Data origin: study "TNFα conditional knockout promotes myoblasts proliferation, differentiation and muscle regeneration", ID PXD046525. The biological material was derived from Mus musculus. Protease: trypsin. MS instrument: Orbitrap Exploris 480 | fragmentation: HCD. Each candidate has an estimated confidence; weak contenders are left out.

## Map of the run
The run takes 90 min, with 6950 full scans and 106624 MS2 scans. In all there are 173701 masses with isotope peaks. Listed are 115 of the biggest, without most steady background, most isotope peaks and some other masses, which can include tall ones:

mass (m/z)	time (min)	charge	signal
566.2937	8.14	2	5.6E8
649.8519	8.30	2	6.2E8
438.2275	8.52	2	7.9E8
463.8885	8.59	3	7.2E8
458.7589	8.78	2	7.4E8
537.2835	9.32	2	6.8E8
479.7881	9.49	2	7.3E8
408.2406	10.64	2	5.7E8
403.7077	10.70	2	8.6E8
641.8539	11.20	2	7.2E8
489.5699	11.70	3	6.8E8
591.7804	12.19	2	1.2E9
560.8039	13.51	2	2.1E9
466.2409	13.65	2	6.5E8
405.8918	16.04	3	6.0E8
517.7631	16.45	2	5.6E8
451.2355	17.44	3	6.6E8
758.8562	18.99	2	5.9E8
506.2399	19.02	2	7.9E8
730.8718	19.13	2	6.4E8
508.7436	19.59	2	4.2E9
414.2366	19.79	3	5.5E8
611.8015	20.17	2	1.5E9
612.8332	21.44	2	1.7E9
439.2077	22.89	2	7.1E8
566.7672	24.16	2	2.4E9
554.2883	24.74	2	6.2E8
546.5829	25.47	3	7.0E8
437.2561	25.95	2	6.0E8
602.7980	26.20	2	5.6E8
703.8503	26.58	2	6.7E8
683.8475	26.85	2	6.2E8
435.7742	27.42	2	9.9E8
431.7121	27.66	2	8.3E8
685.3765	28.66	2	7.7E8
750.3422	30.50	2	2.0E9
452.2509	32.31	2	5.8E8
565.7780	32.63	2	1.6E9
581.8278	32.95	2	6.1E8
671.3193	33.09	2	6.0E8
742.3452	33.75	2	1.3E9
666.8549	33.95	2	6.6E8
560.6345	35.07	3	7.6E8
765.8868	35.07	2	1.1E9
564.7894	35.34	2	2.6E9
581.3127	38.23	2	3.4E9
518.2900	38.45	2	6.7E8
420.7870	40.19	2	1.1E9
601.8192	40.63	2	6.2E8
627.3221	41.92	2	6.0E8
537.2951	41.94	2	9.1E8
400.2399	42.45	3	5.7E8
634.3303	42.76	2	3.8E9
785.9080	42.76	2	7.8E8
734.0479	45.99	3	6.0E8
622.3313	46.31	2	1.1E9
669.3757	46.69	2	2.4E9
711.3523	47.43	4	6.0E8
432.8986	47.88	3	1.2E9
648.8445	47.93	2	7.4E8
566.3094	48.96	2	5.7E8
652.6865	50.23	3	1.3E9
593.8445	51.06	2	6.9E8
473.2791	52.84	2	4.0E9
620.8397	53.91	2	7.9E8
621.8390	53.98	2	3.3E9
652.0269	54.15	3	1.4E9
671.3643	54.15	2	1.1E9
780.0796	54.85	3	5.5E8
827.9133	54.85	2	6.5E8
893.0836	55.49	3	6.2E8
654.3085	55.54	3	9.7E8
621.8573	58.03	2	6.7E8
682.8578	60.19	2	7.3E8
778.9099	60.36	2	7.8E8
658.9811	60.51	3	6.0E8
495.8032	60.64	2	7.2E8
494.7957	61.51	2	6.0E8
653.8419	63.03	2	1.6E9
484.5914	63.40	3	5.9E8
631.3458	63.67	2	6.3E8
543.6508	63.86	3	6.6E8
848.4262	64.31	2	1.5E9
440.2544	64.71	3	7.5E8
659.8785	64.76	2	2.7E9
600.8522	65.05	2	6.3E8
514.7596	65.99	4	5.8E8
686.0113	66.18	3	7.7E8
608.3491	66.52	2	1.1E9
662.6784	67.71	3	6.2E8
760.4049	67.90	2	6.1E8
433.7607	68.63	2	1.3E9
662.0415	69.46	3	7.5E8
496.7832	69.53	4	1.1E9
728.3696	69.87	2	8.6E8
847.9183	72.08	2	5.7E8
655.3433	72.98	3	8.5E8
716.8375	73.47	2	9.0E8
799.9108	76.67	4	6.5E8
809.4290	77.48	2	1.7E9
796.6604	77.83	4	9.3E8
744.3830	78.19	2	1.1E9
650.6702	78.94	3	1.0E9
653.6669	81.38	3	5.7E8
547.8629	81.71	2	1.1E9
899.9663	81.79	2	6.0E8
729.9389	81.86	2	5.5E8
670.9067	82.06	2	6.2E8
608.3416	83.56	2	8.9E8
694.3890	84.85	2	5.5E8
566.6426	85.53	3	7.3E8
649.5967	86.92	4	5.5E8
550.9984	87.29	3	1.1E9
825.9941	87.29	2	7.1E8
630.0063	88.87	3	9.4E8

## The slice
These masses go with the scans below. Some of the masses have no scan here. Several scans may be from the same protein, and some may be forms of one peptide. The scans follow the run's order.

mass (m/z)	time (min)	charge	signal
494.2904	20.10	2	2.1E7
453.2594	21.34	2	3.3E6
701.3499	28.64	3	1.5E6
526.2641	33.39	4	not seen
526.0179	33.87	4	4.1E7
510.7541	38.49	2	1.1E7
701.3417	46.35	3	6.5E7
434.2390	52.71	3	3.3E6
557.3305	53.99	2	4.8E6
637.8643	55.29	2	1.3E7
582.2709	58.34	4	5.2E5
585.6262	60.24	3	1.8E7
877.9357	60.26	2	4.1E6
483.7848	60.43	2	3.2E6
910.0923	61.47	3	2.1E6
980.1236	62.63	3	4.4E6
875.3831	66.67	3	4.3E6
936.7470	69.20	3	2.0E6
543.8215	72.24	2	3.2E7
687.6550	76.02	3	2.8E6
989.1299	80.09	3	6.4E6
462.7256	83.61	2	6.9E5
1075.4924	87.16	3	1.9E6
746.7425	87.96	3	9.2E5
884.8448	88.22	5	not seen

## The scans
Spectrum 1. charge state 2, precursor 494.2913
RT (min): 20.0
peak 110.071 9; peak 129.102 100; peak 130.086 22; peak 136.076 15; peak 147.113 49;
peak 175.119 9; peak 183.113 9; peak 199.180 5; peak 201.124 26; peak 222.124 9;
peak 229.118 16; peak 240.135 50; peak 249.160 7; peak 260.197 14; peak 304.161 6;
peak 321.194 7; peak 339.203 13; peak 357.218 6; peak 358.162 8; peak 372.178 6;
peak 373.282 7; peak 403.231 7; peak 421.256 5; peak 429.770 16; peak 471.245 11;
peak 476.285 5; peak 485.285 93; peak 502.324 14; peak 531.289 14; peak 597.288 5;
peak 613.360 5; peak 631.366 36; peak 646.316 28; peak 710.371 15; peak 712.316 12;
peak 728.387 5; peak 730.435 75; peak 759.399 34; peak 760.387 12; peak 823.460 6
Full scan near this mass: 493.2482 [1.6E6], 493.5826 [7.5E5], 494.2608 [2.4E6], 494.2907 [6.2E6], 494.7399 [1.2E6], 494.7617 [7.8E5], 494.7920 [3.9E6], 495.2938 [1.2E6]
Assignments: 147.113 is y_1+ | 260.197 is y_2+ | 373.282 is y_3+ | 502.324 is y_4+ | 631.366 is y_5+ | 730.435 is y_6+ | 429.770 is y_7++ | 357.218 is b_3+ | 728.387 is b_6+ | 129.102 is y_1-H2O+ | 130.086 is y_1-NH3+ | 613.360 is y_5-H2O+ | 421.256 is y_7-NH3++ | 240.135 is b_2-H2O+ | 339.203 is b_3-H2O+ | 597.288 is b_5-H2O+ | 710.371 is b_6-H2O+ | 823.460 is b_7-H2O+ | 485.285 is precursor-H2O++ | 201.124 is internal VE-CO | 229.118 is internal VE | 358.162 is internal VEE | 372.178 is internal EEL | 471.245 is internal VEEL
Sequences that fit: {"EKVEELIK": "very strong"}
From: DNA topoisomerase 2-beta (Top2b, Q64511)

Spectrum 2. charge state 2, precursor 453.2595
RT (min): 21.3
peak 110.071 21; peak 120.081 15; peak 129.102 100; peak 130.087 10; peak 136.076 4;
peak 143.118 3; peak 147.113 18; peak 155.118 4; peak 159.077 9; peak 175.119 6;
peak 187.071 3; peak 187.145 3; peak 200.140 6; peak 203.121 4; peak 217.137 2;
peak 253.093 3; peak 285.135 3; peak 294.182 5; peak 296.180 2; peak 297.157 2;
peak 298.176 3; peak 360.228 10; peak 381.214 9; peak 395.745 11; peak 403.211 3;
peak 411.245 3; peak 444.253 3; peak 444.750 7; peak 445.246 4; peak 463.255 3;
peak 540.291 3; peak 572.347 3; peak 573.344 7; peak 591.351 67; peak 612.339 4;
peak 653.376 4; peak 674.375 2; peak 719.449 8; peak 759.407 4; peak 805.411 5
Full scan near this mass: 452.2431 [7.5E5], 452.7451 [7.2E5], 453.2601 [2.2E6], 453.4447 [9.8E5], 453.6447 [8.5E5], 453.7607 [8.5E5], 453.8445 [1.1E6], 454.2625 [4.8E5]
Assignments: 147.113 is y_1+ | 294.182 is y_2+ | 381.214 is y_3+ | 591.351 is y_5+ | 296.180 is y_5++ | 719.449 is y_6+ | 360.228 is y_6++ | 395.745 is y_7++ | 187.071 is b_2+ | 612.339 is b_6+ | 759.407 is b_7+ | 129.102 is y_1-H2O+ | 130.087 is y_1-NH3+ | 573.344 is y_5-H2O+ | 297.157 is b_3-H2O+ | 159.077 is a_2+ | 444.253 is precursor-H2O++ | 444.750 is precursor-NH3++ | 200.140 is internal AK | 298.176 is internal PLS | 445.246 is internal PLSF | 120.081 is Imm-F
Sequences that fit: {"N[+0.9840]AKPLSFK": "very strong"}
From: Peptidyl-prolyl cis-trans isomerase FKBP3 (Fkbp3, Q62446)

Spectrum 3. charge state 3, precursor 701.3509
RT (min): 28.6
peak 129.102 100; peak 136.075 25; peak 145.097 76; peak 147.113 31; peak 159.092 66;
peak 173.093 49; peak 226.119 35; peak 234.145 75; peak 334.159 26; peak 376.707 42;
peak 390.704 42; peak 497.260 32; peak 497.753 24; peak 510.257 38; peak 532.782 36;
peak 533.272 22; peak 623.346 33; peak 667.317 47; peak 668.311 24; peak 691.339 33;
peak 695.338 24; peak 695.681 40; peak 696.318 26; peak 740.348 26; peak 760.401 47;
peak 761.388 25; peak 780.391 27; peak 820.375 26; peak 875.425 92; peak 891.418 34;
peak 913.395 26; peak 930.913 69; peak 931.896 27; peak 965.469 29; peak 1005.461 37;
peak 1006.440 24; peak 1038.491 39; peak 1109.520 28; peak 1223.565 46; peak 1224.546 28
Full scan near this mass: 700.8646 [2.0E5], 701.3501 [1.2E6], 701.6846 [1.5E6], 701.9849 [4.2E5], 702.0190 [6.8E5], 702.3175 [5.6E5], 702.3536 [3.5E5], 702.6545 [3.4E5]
Assignments: 147.113 is y_1+ | 234.145 is y_2+ | 510.257 is y_4+ | 623.346 is y_5+ | 760.401 is y_6+ | 875.425 is y_7+ | 1038.491 is y_8+ | 1109.520 is y_9+ | 1223.565 is y_10+ | 965.469 is y_16++ | 173.093 is b_2+ | 667.317 is b_6+ | 334.159 is b_6++ | 780.391 is b_7+ | 390.704 is b_7++ | 497.260 is b_9++ | 532.782 is b_10++ | 740.348 is b_13++ | 129.102 is y_1-H2O+ | 145.097 is a_2+ | 695.338 is precursor-H2O+++ | 695.681 is precursor-NH3+++ | 136.075 is Imm-Y
Sequences that fit: {"TANKDHLVNAYN[+0.9840]HLFESK": "very strong"}
From: Peptidyl-prolyl cis-trans isomerase FKBP3 (Fkbp3, Q62446)

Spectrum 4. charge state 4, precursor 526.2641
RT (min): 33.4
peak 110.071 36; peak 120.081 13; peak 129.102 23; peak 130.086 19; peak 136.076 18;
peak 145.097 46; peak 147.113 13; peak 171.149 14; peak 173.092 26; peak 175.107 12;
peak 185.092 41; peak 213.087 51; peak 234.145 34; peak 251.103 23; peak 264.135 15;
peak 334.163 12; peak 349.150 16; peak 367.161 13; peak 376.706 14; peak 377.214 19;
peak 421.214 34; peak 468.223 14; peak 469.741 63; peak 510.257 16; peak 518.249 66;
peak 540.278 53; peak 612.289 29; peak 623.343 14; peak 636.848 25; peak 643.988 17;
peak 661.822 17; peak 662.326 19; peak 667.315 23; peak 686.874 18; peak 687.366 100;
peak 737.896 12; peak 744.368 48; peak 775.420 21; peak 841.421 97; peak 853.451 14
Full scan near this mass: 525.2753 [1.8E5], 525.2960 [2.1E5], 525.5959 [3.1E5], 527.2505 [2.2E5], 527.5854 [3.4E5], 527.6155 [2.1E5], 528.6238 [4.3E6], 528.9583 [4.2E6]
The same neutral mass as scan 3, at another charge, but 5 min later. A modification may sit on another residue here, which would move the fragments between the two sites. The peaks in common include scan 3's b_2+, b_6+, b_6++, y_1+, y_2+, y_4+ and y_5+.
Assignments: 147.113 is y_1+ | 234.145 is y_2+ | 510.257 is y_4+ | 623.343 is y_5+ | 612.289 is y_10++ | 661.822 is y_11++ | 643.988 is y_16+++ | 173.092 is b_2+ | 667.315 is b_6+ | 334.163 is b_6++ | 129.102 is y_1-H2O+ | 130.086 is y_1-NH3+ | 145.097 is a_2+ | 349.150 is internal AYN | 110.071 is Imm-H | 120.081 is Imm-F | 136.076 is Imm-Y | 662.326 is y_11++ M+1
Sequences that fit: {"TANKDHLVN[+0.9840]AYNHLFESK": "weak", "TANKDHLVNAYN[+0.9840]HLFESK": "very weak"}
From: Peptidyl-prolyl cis-trans isomerase FKBP3 (Fkbp3, Q62446)

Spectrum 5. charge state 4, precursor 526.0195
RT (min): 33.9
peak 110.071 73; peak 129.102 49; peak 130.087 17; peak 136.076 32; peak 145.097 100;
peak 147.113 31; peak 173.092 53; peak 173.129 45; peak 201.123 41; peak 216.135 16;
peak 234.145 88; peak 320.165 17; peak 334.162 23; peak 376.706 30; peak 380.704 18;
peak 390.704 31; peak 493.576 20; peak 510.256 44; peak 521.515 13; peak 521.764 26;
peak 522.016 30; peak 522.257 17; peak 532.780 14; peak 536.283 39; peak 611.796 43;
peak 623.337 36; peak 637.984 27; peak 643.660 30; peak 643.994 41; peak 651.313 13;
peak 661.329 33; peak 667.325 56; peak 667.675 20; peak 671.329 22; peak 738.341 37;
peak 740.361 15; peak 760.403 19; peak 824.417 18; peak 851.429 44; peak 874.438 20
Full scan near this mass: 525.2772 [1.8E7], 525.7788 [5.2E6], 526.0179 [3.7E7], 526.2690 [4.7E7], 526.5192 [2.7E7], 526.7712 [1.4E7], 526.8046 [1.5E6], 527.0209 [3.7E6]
Against scan 3, this peptide measures about 0.98 Da lighter. The peaks in common include scan 3's b_6++, b_7++, b_10++, y_1+, y_2+, y_4+, y_5+ and y_6+. Moved by the same mass: scan 3's y_7+ to 874.438.
Assignments: 147.113 is y_1+ | 234.145 is y_2+ | 510.256 is y_4+ | 623.337 is y_5+ | 760.403 is y_6+ | 380.704 is y_6++ | 874.438 is y_7+ | 611.796 is y_10++ | 661.329 is y_11++ | 643.660 is y_16+++ | 173.092 is b_2+ | 334.162 is b_6++ | 390.704 is b_7++ | 532.780 is b_10++ | 671.329 is b_12++ | 493.576 is b_13+++ | 129.102 is y_1-H2O+ | 130.087 is y_1-NH3+ | 216.135 is y_2-H2O+ | 145.097 is a_2+ | 521.515 is precursor-H2O++++ | 521.764 is precursor-NH3++++ | 110.071 is Imm-H | 136.076 is Imm-Y | 522.016 is precursor-NH3++++ M+1 | 643.994 is y_16+++ M+1
Sequences that fit: {"TANKDHLVNAYNHLFESK": "very strong"}
From: Peptidyl-prolyl cis-trans isomerase FKBP3 (Fkbp3, Q62446)
Probable co-eluting peptide: SLLSDPTYR/2 at m/z 526.27, with 201.123 is b_2+ | 536.283 is y_4+ | 651.313 is y_5+ | 738.341 is y_6+ | 851.429 is y_7+

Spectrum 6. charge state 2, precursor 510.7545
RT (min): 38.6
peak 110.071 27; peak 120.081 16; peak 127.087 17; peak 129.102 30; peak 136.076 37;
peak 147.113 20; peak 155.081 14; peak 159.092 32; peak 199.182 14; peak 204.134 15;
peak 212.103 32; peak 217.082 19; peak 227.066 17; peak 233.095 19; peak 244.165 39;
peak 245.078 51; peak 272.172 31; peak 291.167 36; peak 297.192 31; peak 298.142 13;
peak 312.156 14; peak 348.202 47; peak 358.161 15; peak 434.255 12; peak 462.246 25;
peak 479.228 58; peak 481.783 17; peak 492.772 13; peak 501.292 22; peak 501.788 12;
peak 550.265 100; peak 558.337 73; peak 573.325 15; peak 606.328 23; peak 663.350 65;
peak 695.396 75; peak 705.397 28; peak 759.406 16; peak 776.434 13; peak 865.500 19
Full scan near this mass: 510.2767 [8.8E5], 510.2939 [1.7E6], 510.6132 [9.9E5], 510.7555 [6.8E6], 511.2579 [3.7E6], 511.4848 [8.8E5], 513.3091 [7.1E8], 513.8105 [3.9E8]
Assignments: 147.113 is y_1+ | 204.134 is y_2+ | 291.167 is y_3+ | 479.228 is y_5+ | 550.265 is y_6+ | 663.350 is y_7+ | 776.434 is y_8+ | 245.078 is b_2+ | 358.161 is b_3+ | 129.102 is y_1-H2O+ | 759.406 is y_8-NH3+ | 227.066 is b_2-H2O+ | 217.082 is a_2+
Sequences that fit: {"EDILAGMSGK": "very strong"}
From: DNA topoisomerase 2-beta (Top2b, Q64511)

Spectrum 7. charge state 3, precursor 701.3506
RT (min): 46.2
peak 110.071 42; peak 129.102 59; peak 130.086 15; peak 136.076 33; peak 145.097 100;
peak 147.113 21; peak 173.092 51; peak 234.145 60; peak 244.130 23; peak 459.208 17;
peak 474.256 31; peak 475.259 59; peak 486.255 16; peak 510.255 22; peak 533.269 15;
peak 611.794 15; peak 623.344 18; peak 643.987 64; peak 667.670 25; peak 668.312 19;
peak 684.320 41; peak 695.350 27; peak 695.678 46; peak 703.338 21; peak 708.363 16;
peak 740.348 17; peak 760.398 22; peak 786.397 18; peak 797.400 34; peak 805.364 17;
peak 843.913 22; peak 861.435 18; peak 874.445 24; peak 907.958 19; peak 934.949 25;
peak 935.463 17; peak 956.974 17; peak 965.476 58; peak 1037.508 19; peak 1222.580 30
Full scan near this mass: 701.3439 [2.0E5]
Same precursor as scan 3, but 18 min later. A modification may sit on another residue here, which would move the fragments between the two sites. The peaks in common include scan 3's b_2+, b_13++, y_1+, y_2+, y_4+, y_5+, y_6+ and y_16++.
Assignments: 147.113 is y_1+ | 234.145 is y_2+ | 510.255 is y_4+ | 623.344 is y_5+ | 760.398 is y_6+ | 874.445 is y_7+ | 1037.508 is y_8+ | 1222.580 is y_10+ | 611.794 is y_10++ | 786.397 is y_13++ | 843.913 is y_14++ | 907.958 is y_15++ | 965.476 is y_16++ | 643.987 is y_16+++ | 667.670 is y_17+++ | 173.092 is b_2+ | 668.312 is b_6+ | 533.269 is b_10++ | 740.348 is b_13++ | 934.949 is b_16++ | 129.102 is y_1-H2O+ | 130.086 is y_1-NH3+ | 956.974 is y_16-NH3++ | 861.435 is b_15-H2O++ | 145.097 is a_2+ | 695.350 is precursor-H2O+++ | 695.678 is precursor-NH3+++ | 244.130 is internal N[+0.9840]K | 110.071 is Imm-H | 136.076 is Imm-Y
Sequences that fit: {"TAN[+0.9840]KDHLVNAYNHLFESK": "very strong"}
From: Peptidyl-prolyl cis-trans isomerase FKBP3 (Fkbp3, Q62446)

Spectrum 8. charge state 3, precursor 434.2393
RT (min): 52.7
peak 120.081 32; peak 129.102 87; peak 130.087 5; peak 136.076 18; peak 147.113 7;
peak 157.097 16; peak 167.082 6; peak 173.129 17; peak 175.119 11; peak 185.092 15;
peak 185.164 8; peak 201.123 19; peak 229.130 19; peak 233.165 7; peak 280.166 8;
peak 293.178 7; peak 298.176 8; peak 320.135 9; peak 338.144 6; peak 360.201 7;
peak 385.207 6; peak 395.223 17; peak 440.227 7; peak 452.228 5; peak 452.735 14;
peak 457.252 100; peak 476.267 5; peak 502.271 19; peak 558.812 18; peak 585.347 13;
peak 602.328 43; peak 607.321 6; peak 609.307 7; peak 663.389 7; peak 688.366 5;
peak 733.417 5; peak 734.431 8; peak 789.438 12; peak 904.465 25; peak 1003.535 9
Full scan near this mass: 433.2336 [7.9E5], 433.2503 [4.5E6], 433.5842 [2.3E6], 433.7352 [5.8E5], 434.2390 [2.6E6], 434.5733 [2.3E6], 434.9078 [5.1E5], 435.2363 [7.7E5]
Assignments: 175.119 is y_1+ | 360.201 is y_3+ | 457.252 is y_4+ | 229.130 is y_4++ | 585.347 is y_5+ | 293.178 is y_5++ | 789.438 is y_7+ | 395.223 is y_7++ | 904.465 is y_8+ | 452.735 is y_8++ | 1003.535 is y_9+ | 502.271 is y_9++ | 558.812 is y_10++ | 602.328 is y_11++ | 185.092 is b_2+ | 298.176 is b_3+ | 440.227 is y_4-NH3+ | 167.082 is b_2-H2O+ | 280.166 is b_3-H2O+ | 157.097 is a_2+ | 173.129 is internal SL-CO | 201.123 is internal SL | 385.207 is internal LVDG | 120.081 is Imm-F
Sequences that fit: {"PSLVDGFKPGQR": "very strong"}
From: DNA topoisomerase 2-beta (Top2b, Q64511)

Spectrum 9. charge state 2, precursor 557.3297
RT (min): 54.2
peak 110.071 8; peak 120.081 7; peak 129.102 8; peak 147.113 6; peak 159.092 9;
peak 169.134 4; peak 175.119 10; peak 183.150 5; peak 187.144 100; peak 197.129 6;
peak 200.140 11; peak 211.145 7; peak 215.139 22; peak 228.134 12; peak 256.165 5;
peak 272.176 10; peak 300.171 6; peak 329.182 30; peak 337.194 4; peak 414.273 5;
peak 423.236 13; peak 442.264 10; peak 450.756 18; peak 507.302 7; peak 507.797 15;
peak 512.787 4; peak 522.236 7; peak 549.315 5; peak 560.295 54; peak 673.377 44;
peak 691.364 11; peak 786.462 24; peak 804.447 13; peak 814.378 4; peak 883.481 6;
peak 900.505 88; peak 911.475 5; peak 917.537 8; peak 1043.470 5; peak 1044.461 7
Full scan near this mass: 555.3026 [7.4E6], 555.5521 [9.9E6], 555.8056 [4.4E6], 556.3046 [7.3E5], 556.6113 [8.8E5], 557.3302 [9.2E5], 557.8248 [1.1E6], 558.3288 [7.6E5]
Assignments: 147.113 is y_1+ | 691.364 is y_7+ | 804.447 is y_8+ | 917.537 is y_9+ | 507.797 is y_10++ | 197.129 is b_2+ | 129.102 is y_1-H2O+ | 200.140 is y_2-H2O+ | 329.182 is y_3-H2O+ | 900.505 is y_9-NH3+ | 450.756 is y_9-NH3++ | 169.134 is a_2+
Sequences that fit: {"VPLIGSLSEAK": "very strong"}
From: Glutaminyl-peptide cyclotransferase-like protein (Qpctl, Q8BH73)

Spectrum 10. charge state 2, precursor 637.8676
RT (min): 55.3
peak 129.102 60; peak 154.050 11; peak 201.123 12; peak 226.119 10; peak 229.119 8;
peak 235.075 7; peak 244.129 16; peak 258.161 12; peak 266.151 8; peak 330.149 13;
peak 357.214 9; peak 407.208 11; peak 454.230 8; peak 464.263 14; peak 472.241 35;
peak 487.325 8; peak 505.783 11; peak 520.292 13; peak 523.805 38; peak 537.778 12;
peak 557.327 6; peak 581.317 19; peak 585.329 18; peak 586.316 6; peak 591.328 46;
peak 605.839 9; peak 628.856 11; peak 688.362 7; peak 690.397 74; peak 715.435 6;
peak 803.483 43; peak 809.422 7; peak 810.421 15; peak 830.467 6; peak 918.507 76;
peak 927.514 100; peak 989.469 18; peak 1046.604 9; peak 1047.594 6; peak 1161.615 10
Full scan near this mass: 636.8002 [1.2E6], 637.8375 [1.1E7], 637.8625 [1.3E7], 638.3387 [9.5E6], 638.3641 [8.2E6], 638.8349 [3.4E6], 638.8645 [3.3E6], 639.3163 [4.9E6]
Assignments: 407.208 is y_3+ | 520.292 is y_4+ | 591.328 is y_5+ | 690.397 is y_6+ | 803.483 is y_7+ | 918.507 is y_8+ | 1046.604 is y_9+ | 523.805 is y_9++ | 581.317 is y_10++ | 229.119 is b_2+ | 357.214 is b_3+ | 472.241 is b_4+ | 585.329 is b_5+ | 454.230 is b_4-H2O+ | 201.123 is a_2+ | 557.327 is a_5+ | 628.856 is precursor-H2O++ | 244.129 is internal DK
Sequences that fit: {"LDKDIVALMTR": "strong"}
From: DNA topoisomerase 2-beta (Top2b, Q64511)

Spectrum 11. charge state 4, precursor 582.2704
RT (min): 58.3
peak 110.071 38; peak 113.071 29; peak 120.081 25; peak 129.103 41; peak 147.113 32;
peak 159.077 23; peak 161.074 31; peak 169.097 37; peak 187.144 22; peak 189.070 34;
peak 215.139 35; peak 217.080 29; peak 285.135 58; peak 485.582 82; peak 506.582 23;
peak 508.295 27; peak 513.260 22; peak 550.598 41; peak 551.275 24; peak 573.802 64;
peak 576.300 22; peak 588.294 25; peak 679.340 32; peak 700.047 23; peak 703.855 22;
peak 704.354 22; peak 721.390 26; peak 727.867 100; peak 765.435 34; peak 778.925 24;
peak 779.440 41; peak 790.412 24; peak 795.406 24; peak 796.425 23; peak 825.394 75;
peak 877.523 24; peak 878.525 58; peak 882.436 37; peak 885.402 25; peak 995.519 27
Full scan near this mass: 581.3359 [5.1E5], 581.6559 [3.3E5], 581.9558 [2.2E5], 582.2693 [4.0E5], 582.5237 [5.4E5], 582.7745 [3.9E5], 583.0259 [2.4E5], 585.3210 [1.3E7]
Assignments: 885.402 is y_7+ | 703.855 is y_12++ | 825.394 is y_14++ | 550.598 is y_14+++ | 588.294 is y_15+++ | 217.080 is b_2+ | 110.071 is Imm-H | 704.354 is y_12++ M+1
Sequences that fit: {"ESMDTIDQATHLVEQAHNMR": "strong"}
From: Laminin subunit alpha-4 (Lama4, P97927)

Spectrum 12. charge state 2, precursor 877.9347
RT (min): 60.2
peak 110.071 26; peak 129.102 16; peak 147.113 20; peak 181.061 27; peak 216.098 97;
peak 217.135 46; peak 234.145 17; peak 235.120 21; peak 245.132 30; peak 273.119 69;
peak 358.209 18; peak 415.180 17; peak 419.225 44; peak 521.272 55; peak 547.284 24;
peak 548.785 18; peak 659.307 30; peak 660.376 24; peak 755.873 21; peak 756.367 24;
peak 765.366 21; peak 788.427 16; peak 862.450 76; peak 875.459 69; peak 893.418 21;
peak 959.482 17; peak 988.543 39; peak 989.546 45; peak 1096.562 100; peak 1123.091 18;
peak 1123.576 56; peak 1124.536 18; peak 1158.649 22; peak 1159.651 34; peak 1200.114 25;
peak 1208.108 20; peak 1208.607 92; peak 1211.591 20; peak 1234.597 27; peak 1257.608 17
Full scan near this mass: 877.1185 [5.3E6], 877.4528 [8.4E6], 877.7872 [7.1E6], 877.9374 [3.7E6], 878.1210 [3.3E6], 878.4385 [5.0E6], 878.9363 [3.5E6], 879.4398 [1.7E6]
Assignments: 147.113 is y_1+ | 521.272 is y_4+ | 862.450 is y_7+ | 1096.562 is y_9+ | 548.785 is y_9++ | 1211.591 is y_10+ | 755.873 is y_13++ | 245.132 is b_2+ | 659.307 is b_6+ | 756.367 is b_7+ | 893.418 is b_8+ | 1234.597 is b_11+ | 129.102 is y_1-H2O+ | 217.135 is a_2+ | 415.180 is internal EGLD | 110.071 is Imm-H
Sequences that fit: {"MLEGLDPHPMLPNYK": "very strong"}
From: DNA topoisomerase 2-beta (Top2b, Q64511)
Probable co-eluting peptide: SQGLSQLYHNQSQGLLSQLQGQSK/3 at m/z 877.12, with 216.098 is b_2+ | 234.145 is y_2+ | 273.119 is b_3+ | 419.225 is y_4+ | 547.284 is y_5+ | 788.427 is y_7+ | 875.459 is y_8+ | 988.543 is y_9+ | 1158.649 is y_11+

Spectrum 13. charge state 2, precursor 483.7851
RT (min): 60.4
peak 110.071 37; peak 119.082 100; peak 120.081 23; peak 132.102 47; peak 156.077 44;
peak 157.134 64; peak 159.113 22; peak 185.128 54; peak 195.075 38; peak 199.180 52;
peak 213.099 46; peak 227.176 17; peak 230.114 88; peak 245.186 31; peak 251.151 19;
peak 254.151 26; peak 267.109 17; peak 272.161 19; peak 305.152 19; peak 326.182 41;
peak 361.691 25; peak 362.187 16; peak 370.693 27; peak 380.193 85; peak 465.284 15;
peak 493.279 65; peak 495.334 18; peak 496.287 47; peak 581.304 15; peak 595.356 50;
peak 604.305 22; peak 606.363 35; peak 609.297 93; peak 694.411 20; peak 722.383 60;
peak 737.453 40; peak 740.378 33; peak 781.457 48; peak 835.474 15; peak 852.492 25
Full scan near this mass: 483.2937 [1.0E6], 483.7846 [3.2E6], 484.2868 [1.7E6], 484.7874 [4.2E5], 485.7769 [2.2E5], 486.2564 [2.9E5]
Assignments: 132.102 is y_1+ | 245.186 is y_2+ | 495.334 is y_4+ | 737.453 is y_6+ | 230.114 is b_2+ | 609.297 is b_5+ | 305.152 is b_5++ | 722.383 is b_6+ | 361.691 is b_6++ | 835.474 is b_7+ | 227.176 is y_2-H2O+ | 606.363 is y_5-H2O+ | 581.304 is a_5+ | 380.193 is internal LEH | 493.279 is internal LEHI | 110.071 is Imm-H
Sequences that fit: {"TQLEHILL": "strong"}
From: DNA topoisomerase 2-beta (Top2b, Q64511) (or a close relative)

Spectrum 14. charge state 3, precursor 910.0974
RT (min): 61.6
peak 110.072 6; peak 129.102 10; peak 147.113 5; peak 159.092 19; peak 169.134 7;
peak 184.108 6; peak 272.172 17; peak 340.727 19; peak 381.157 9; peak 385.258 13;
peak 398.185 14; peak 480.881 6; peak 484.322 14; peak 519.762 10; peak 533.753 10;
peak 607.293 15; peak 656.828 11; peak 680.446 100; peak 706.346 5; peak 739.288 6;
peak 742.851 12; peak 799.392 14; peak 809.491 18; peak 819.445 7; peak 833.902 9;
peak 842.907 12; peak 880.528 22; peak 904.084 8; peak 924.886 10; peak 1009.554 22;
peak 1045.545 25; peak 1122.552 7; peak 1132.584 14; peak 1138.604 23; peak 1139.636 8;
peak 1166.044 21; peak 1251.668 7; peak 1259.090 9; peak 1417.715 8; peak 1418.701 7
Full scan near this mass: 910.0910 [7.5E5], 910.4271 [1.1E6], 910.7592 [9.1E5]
Assignments: 272.172 is y_2+ | 385.258 is y_3+ | 484.322 is y_4+ | 680.446 is y_6+ | 340.727 is y_6++ | 809.491 is y_7+ | 880.528 is y_8+ | 1009.554 is y_9+ | 1138.604 is y_10+ | 1122.552 is y_20++ | 1166.044 is y_21++ | 1259.090 is y_22++ | 398.185 is b_3+ | 739.288 is b_13++ | 924.886 is b_16++ | 381.157 is b_3-NH3+ | 184.108 is a_2+ | 904.084 is precursor-H2O+++ | 159.092 is Imm-W
Sequences that fit: {"NPWSDDESKSESDLEEAEPVVIPR": "very strong"}
From: DNA topoisomerase 2-beta (Top2b, Q64511)

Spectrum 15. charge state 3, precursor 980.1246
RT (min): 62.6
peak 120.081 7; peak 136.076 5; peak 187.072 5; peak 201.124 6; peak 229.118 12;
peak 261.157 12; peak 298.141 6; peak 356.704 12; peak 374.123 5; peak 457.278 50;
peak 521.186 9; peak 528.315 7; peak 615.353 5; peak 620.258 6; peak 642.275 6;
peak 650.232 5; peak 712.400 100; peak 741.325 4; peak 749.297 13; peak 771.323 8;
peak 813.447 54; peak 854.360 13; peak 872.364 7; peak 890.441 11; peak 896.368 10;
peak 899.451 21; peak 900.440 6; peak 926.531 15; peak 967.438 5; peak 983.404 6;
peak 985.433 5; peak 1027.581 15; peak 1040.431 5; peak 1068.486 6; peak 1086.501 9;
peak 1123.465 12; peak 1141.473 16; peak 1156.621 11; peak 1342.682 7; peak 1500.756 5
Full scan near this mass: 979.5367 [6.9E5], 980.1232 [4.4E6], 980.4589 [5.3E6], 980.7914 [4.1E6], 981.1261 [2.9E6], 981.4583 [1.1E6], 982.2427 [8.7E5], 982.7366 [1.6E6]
Assignments: 261.157 is y_2+ | 457.278 is y_4+ | 528.315 is y_5+ | 615.353 is y_6+ | 712.400 is y_7+ | 356.704 is y_7++ | 813.447 is y_8+ | 926.531 is y_9+ | 1027.581 is y_10+ | 1156.621 is y_11+ | 1342.682 is y_13+ | 1500.756 is y_15+ | 899.451 is y_18++ | 229.118 is b_2+ | 620.258 is b_5+ | 749.297 is b_6+ | 896.368 is b_7+ | 983.404 is b_8+ | 1040.431 is b_9+ | 1141.473 is b_10+ | 890.441 is y_18-H2O++ | 1123.465 is b_10-H2O+ | 201.124 is a_2+ | 187.072 is internal EG | 298.141 is internal PAE | 374.123 is internal DEE | 521.186 is internal EFDE | 120.081 is Imm-F
Sequences that fit: {"VEFDEEFSGTPAEGTGEETLTPSAPVNK": "very strong"}
From: DNA topoisomerase 2-beta (Top2b, Q64511)

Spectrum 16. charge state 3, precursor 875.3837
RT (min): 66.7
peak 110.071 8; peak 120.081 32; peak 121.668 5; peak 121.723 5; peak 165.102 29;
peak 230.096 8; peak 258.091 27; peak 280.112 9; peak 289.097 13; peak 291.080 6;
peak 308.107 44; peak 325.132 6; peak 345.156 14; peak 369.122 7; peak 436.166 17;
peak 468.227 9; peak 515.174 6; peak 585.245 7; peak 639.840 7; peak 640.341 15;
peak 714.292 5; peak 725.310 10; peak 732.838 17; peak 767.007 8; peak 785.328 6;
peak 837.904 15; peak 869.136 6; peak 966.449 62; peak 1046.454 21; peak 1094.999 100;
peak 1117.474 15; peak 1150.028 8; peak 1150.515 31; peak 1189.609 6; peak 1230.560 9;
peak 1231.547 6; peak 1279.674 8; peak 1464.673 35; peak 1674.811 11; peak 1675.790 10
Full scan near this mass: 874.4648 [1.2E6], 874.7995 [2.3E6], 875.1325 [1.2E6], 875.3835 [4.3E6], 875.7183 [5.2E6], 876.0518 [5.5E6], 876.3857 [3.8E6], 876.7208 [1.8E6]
Assignments: 585.245 is y_4+ | 714.292 is y_5+ | 785.328 is y_6+ | 1117.474 is y_9+ | 1230.560 is y_10+ | 1464.673 is y_12+ | 732.838 is y_12++ | 1674.811 is y_14+ | 837.904 is y_14++ | 966.449 is y_16++ | 1094.999 is y_18++ | 308.107 is b_2+ | 436.166 is b_3+ | 1150.028 is y_19-H2O++ | 1150.515 is y_19-NH3++ | 280.112 is a_2+ | 230.096 is internal PC[+57.0215]-CO | 258.091 is internal PC[+57.0215] | 289.097 is internal C[+57.0215]Q | 468.227 is internal PC[+57.0215]PL | 515.174 is internal PC[+57.0215]PC[+57.0215] | 725.310 is internal PC[+57.0215]PC[+57.0215]PL | 110.071 is Imm-H | 120.081 is Imm-F
Sequences that fit: {"FC[+57.0215]QPC[+57.0215]PC[+57.0215]PLPHLANFAESC[+57.0215]YR": "very strong"}
From: Laminin subunit alpha-4 (Lama4, P97927)

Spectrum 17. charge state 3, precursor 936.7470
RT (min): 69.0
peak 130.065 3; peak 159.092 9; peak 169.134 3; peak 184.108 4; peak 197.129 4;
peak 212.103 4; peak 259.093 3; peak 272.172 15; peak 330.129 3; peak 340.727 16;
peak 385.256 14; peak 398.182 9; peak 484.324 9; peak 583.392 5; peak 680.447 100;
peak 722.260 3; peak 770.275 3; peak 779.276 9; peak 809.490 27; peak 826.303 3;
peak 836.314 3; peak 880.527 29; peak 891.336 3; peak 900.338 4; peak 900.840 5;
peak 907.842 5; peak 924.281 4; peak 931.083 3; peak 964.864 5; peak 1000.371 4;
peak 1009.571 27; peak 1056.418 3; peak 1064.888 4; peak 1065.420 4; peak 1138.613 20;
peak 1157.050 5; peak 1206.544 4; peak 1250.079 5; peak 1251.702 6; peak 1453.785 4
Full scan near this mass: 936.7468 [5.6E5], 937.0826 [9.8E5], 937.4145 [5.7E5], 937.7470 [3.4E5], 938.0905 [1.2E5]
Relative to scan 14, this peptide measures about 79.95 Da heavier. Recurring here: scan 14's y_3+, y_4+, y_6+, y_6++, y_7+, y_8+, y_9+ and y_10+. Moved by the same mass, divided by the ion's charge: that scan's b_13++ to 779.276, b_16++ to 964.864.
Assignments: 272.172 is y_2+ | 385.256 is y_3+ | 484.324 is y_4+ | 583.392 is y_5+ | 680.447 is y_6+ | 340.727 is y_6++ | 809.490 is y_7+ | 880.527 is y_8+ | 1009.571 is y_9+ | 1138.613 is y_10+ | 1251.702 is y_11+ | 212.103 is b_2+ | 398.182 is b_3+ | 924.281 is b_7+ | 779.276 is b_13++ | 900.338 is b_15++ | 964.864 is b_16++ | 1000.371 is b_17++ | 1064.888 is b_18++ | 1157.050 is y_21-H3PO4++ | 1250.079 is y_22-H3PO4++ | 826.303 is b_7-H3PO4+ | 770.275 is b_13-H2O++ | 891.336 is b_15-H2O++ | 184.108 is a_2+ | 931.083 is precursor-NH3+++ | 169.134 is internal PV-CO | 197.129 is internal PV | 259.093 is internal EE | 330.129 is internal EEA | 159.092 is Imm-W | 900.840 is b_15++ M+1
Sequences that fit: {"NPWS[+79.9663]DDESKSESDLEEAEPVVIPR": "moderate", "NPWSDDESKS[+79.9663]ESDLEEAEPVVIPR": "very weak", "NPWSDDES[+79.9663]KSESDLEEAEPVVIPR": "very weak", "NPWSDDESKSES[+79.9663]DLEEAEPVVIPR": "very weak"}
From: DNA topoisomerase 2-beta (Top2b, Q64511)

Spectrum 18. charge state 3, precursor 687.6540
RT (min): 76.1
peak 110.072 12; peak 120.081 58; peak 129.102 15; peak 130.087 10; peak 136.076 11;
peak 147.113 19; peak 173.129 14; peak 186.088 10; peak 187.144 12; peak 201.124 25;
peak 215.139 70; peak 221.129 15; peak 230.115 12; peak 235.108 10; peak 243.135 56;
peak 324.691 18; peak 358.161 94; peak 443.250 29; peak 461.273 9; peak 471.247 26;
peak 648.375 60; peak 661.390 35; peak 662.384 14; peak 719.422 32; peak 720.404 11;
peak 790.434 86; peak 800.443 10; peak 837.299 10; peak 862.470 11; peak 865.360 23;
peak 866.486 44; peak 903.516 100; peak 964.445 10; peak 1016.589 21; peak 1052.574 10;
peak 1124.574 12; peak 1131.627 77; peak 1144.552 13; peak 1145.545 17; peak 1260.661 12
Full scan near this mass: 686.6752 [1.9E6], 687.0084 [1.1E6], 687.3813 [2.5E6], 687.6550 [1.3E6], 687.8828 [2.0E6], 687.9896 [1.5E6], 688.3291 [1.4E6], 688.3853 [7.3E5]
Assignments: 147.113 is y_1+ | 648.375 is y_6+ | 324.691 is y_6++ | 719.422 is y_7+ | 866.486 is y_8+ | 1052.574 is y_10+ | 837.299 is b_7+ | 129.102 is y_1-H2O+ | 130.087 is y_1-NH3+ | 235.108 is a_2+ | 120.081 is Imm-F
Sequences that fit: {"FDSNEEDTASVFAPSFGLK": "strong"}
From: DNA topoisomerase 2-beta (Top2b, Q64511)

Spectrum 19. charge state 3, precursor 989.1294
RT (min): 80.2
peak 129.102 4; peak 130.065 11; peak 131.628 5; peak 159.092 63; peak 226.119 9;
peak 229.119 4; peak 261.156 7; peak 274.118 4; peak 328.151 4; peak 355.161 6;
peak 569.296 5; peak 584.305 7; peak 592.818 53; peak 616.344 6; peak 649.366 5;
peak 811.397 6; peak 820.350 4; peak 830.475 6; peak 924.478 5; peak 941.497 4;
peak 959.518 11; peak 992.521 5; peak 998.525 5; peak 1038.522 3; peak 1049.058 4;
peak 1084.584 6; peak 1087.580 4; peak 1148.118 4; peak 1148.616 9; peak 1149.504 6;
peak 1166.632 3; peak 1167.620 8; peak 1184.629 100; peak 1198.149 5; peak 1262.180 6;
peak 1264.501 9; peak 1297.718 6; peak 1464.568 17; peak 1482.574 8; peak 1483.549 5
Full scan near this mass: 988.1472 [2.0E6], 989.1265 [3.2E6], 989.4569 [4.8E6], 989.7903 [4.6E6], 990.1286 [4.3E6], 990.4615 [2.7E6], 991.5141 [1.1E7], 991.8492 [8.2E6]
Assignments: 261.156 is y_2+ | 616.344 is y_5+ | 830.475 is y_7+ | 959.518 is y_8+ | 1087.580 is y_9+ | 1184.629 is y_10+ | 592.818 is y_10++ | 1297.718 is y_11+ | 649.366 is y_11++ | 229.119 is b_2+ | 820.350 is b_8+ | 1264.501 is b_12+ | 1482.574 is b_14+ | 129.102 is y_1-H2O+ | 584.305 is y_10-NH3++ | 1464.568 is b_14-H2O+ | 226.119 is internal PQ | 274.118 is internal SW | 355.161 is internal PQE | 569.296 is internal PQETL | 159.092 is Imm-W
Sequences that fit: {"VEMGTSSQN[+0.9840]DVDMSWIPQETLNQINK": "moderate"}
From: Translocon-associated protein subunit alpha (Ssr1, Q9CY50), if the peptide is right

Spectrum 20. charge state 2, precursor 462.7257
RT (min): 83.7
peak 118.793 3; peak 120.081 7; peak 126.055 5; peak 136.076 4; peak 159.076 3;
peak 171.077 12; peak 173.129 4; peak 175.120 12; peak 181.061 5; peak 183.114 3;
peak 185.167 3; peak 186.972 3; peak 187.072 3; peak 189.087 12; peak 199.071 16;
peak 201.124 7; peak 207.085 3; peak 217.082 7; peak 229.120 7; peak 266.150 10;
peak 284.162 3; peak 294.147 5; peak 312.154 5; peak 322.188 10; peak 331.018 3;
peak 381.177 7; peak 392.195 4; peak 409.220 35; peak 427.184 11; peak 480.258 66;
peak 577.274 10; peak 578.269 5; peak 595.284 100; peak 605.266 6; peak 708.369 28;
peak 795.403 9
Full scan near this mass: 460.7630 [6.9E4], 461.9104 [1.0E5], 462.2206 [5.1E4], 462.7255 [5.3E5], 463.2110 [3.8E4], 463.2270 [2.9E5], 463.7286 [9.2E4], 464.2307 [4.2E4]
Assignments: 175.120 is y_1+ | 322.188 is y_2+ | 409.220 is y_3+ | 480.258 is y_4+ | 595.284 is y_5+ | 708.369 is y_6+ | 795.403 is y_7+ | 217.082 is b_2+ | 392.195 is y_3-NH3+ | 577.274 is y_5-H2O+ | 199.071 is b_2-H2O+ | 312.154 is b_3-H2O+ | 427.184 is b_4-H2O+ | 189.087 is a_2+ | 159.076 is internal AS | 173.129 is internal SL-CO | 183.114 is internal SL-H2O | 187.072 is internal DA | 201.124 is internal SL | 229.120 is internal LD | 120.081 is Imm-F
Sequences that fit: {"ESLDASFR": "very strong"}
From: Translocon-associated protein subunit alpha (Ssr1, Q9CY50)

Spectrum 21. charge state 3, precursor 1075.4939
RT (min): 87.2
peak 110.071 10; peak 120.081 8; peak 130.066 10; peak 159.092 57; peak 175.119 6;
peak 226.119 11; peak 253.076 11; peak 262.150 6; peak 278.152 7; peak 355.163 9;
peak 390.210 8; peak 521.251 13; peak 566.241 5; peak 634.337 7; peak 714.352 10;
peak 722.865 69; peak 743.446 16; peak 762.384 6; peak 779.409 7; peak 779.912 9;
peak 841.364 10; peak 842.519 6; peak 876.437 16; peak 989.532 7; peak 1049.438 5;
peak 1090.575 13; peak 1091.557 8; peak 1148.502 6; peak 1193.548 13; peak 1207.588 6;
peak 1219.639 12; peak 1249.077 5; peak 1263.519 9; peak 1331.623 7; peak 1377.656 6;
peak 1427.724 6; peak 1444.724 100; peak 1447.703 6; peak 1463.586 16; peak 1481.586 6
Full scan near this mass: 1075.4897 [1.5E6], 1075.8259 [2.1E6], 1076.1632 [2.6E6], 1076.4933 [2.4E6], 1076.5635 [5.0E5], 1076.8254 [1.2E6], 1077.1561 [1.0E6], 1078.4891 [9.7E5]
Assignments: 175.119 is y_1+ | 262.150 is y_2+ | 390.210 is y_3+ | 521.251 is y_4+ | 634.337 is y_5+ | 762.384 is y_6+ | 876.437 is y_7+ | 989.532 is y_8+ | 1090.575 is y_9+ | 1444.724 is y_12+ | 722.865 is y_12++ | 779.409 is y_13++ | 1148.502 is b_11+ | 1263.519 is b_12+ | 1481.586 is b_14+ | 714.352 is y_12-NH3++ | 1463.586 is b_14-H2O+ | 226.119 is internal PQ | 355.163 is internal PQE | 159.092 is Imm-W | 779.912 is y_13++ M+1
Sequences that fit: {"VEMGTSSQNDVDMSWIPQETLNQIMQSR": "very strong"}
From: a variant or close relative of Translocon-associated protein subunit alpha (Ssr1, Q9CY50)

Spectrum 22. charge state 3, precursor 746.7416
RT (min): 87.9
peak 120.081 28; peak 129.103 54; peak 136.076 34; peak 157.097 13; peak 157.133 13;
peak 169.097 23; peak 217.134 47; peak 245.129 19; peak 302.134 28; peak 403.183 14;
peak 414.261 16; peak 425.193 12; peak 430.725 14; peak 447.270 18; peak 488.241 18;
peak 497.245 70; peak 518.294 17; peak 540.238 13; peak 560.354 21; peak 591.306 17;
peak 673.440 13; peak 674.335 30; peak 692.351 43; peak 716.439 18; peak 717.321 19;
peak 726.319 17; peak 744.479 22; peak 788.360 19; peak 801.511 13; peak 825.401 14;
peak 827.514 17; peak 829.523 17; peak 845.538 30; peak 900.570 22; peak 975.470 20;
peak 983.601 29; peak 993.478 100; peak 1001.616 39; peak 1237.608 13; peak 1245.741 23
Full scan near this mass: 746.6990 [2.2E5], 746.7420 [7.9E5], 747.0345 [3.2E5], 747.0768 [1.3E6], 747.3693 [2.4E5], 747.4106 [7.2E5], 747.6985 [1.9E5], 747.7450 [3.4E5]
Assignments: 302.134 is y_3+ | 403.183 is y_4+ | 540.238 is y_5+ | 726.319 is y_6+ | 825.401 is y_7+ | 993.478 is y_9+ | 497.245 is y_9++ | 1237.608 is y_11+ | 157.097 is b_2+ | 716.439 is b_7+ | 829.523 is b_8+ | 900.570 is b_9+ | 1001.616 is b_10+ | 1245.741 is b_12+ | 975.470 is y_9-H2O+ | 488.241 is y_9-H2O++ | 983.601 is b_10-H2O+ | 129.103 is a_2+ | 169.097 is internal PA | 217.134 is internal PF-CO | 245.129 is internal PF | 425.193 is internal WHT | 447.270 is internal PVLH | 560.354 is internal PVLHL | 591.306 is internal PAVWH | 673.440 is internal PVLHLI | 692.351 is internal PAVWHT | 120.081 is Imm-F
Sequences that fit: {"GVPVLHLIATPFPAVWHTPAD": "very strong"}
From: Glutaminyl-peptide cyclotransferase-like protein (Qpctl, Q8BH73)

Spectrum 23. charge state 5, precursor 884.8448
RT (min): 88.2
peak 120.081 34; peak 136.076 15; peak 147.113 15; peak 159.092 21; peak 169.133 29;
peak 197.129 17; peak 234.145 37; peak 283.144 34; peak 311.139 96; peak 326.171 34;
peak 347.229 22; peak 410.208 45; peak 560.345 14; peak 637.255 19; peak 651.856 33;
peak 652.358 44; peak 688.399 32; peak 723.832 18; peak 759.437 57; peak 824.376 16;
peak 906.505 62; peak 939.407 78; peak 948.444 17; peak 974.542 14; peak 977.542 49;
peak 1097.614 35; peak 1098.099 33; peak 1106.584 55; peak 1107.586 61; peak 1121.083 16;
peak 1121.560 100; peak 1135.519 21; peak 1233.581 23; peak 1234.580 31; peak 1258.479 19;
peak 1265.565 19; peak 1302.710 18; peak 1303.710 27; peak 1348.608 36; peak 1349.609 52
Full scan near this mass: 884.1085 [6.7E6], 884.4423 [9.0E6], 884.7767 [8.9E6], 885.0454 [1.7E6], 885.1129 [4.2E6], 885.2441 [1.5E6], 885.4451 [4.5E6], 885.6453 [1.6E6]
Assignments: 637.255 is y_5+ | 1258.479 is y_10+ | 1097.614 is b_19++ | 974.542 is b_17-H2O++ | 136.076 is Imm-Y | 159.092 is Imm-W
Sequences that fit: {"KTQLEHILLRPDTYIGSVEPLTQLMWVYDEDVGMNC[+57.0215]R": "weak"}
From: DNA topoisomerase 2-beta (Top2b, Q64511), if the peptide is right
Probable co-eluting peptide: FYVPPTQEDGVDPVEAFAQNVLSK/3 at m/z 884.11, with 147.113 is y_1+ | 234.145 is y_2+ | 311.139 is b_2+ | 347.229 is y_3+ | 410.208 is b_3+ | 688.399 is y_6+ | 759.437 is y_7+ | 906.505 is y_8+ | 977.542 is y_9+ | 1106.584 is y_10+ | 1233.581 is b_11+ | 1302.710 is y_12+ | 1348.608 is b_12+

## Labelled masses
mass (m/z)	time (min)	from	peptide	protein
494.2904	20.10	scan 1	EKVEELIK	Top2b
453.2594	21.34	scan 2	N[+0.9840]AKPLSFK	Fkbp3
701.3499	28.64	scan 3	TANKDHLVNAYN[+0.9840]HLFESK	Fkbp3
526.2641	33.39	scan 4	TANKDHLVN[+0.9840]AYNHLFESK (site uncertain)	Fkbp3
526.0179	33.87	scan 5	TANKDHLVNAYNHLFESK	Fkbp3
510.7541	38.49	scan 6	EDILAGMSGK	Top2b
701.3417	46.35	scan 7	TAN[+0.9840]KDHLVNAYNHLFESK	Fkbp3
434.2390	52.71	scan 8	PSLVDGFKPGQR	Top2b
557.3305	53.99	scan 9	VPLIGSLSEAK	Qpctl
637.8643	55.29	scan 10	LDKDIVALMTR	Top2b
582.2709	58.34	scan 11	ESMDTIDQATHLVEQAHNMR	Lama4
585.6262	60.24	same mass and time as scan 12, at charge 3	MLEGLDPHPMLPNYK	Top2b
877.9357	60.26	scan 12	MLEGLDPHPMLPNYK	Top2b
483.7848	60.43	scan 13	TQLEHILL	Top2b (or a close relative)
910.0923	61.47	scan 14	NPWSDDESKSESDLEEAEPVVIPR	Top2b
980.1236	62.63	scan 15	VEFDEEFSGTPAEGTGEETLTPSAPVNK	Top2b
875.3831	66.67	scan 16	FC[+57.0215]QPC[+57.0215]PC[+57.0215]PLPHLANFAESC[+57.0215]YR	Lama4
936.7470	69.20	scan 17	NPWS[+79.9663]DDESKSESDLEEAEPVVIPR (site uncertain)	Top2b
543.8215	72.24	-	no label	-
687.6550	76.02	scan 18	FDSNEEDTASVFAPSFGLK	Top2b
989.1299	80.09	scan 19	VEMGTSSQN[+0.9840]DVDMSWIPQETLNQINK (uncertain)	Ssr1, if the peptide is right
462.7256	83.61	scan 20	ESLDASFR	Ssr1
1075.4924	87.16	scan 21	VEMGTSSQNDVDMSWIPQETLNQIMQSR	a variant or close relative of Ssr1
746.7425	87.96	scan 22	GVPVLHLIATPFPAVWHTPAD	Qpctl
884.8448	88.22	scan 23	KTQLEHILLRPDTYIGSVEPLTQLMWVYDEDVGMNC[+57.0215]R (uncertain)	Top2b, if the peptide is right

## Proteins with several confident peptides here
- Scans 1, 6, 8, 10, 12, 13, 14, 15, 17 and 18: 9 peptides of DNA topoisomerase 2-beta (Top2b, Q64511). These scans cover residues 47-54, 240-250, 725-736, 888-902, 1145-1152, 1193-1202, 1260-1287, 1321-1344 and 1451-1469 of its 1612 residues. 1 of the peptides could also come from a close relative. Scan 23 may belong here too.
- Scans 2, 3, 4, 5 and 7: 2 peptides of Peptidyl-prolyl cis-trans isomerase FKBP3 (Fkbp3, Q62446). These scans cover residues 53-70 and 158-165 of its 224 residues.
- Scans 9 and 22: 2 peptides of Glutaminyl-peptide cyclotransferase-like protein (Qpctl, Q8BH73). These scans cover residues 71-81 and 336-356 of its 383 residues.
- Scans 11 and 16: 2 peptides of Laminin subunit alpha-4 (Lama4, P97927). These scans cover residues 128-148 and 366-385 of its 1816 residues.
- Scans 20 and 21: 2 peptides of Translocon-associated protein subunit alpha (Ssr1, Q9CY50) or of its close relatives. Scan 19 may belong here too.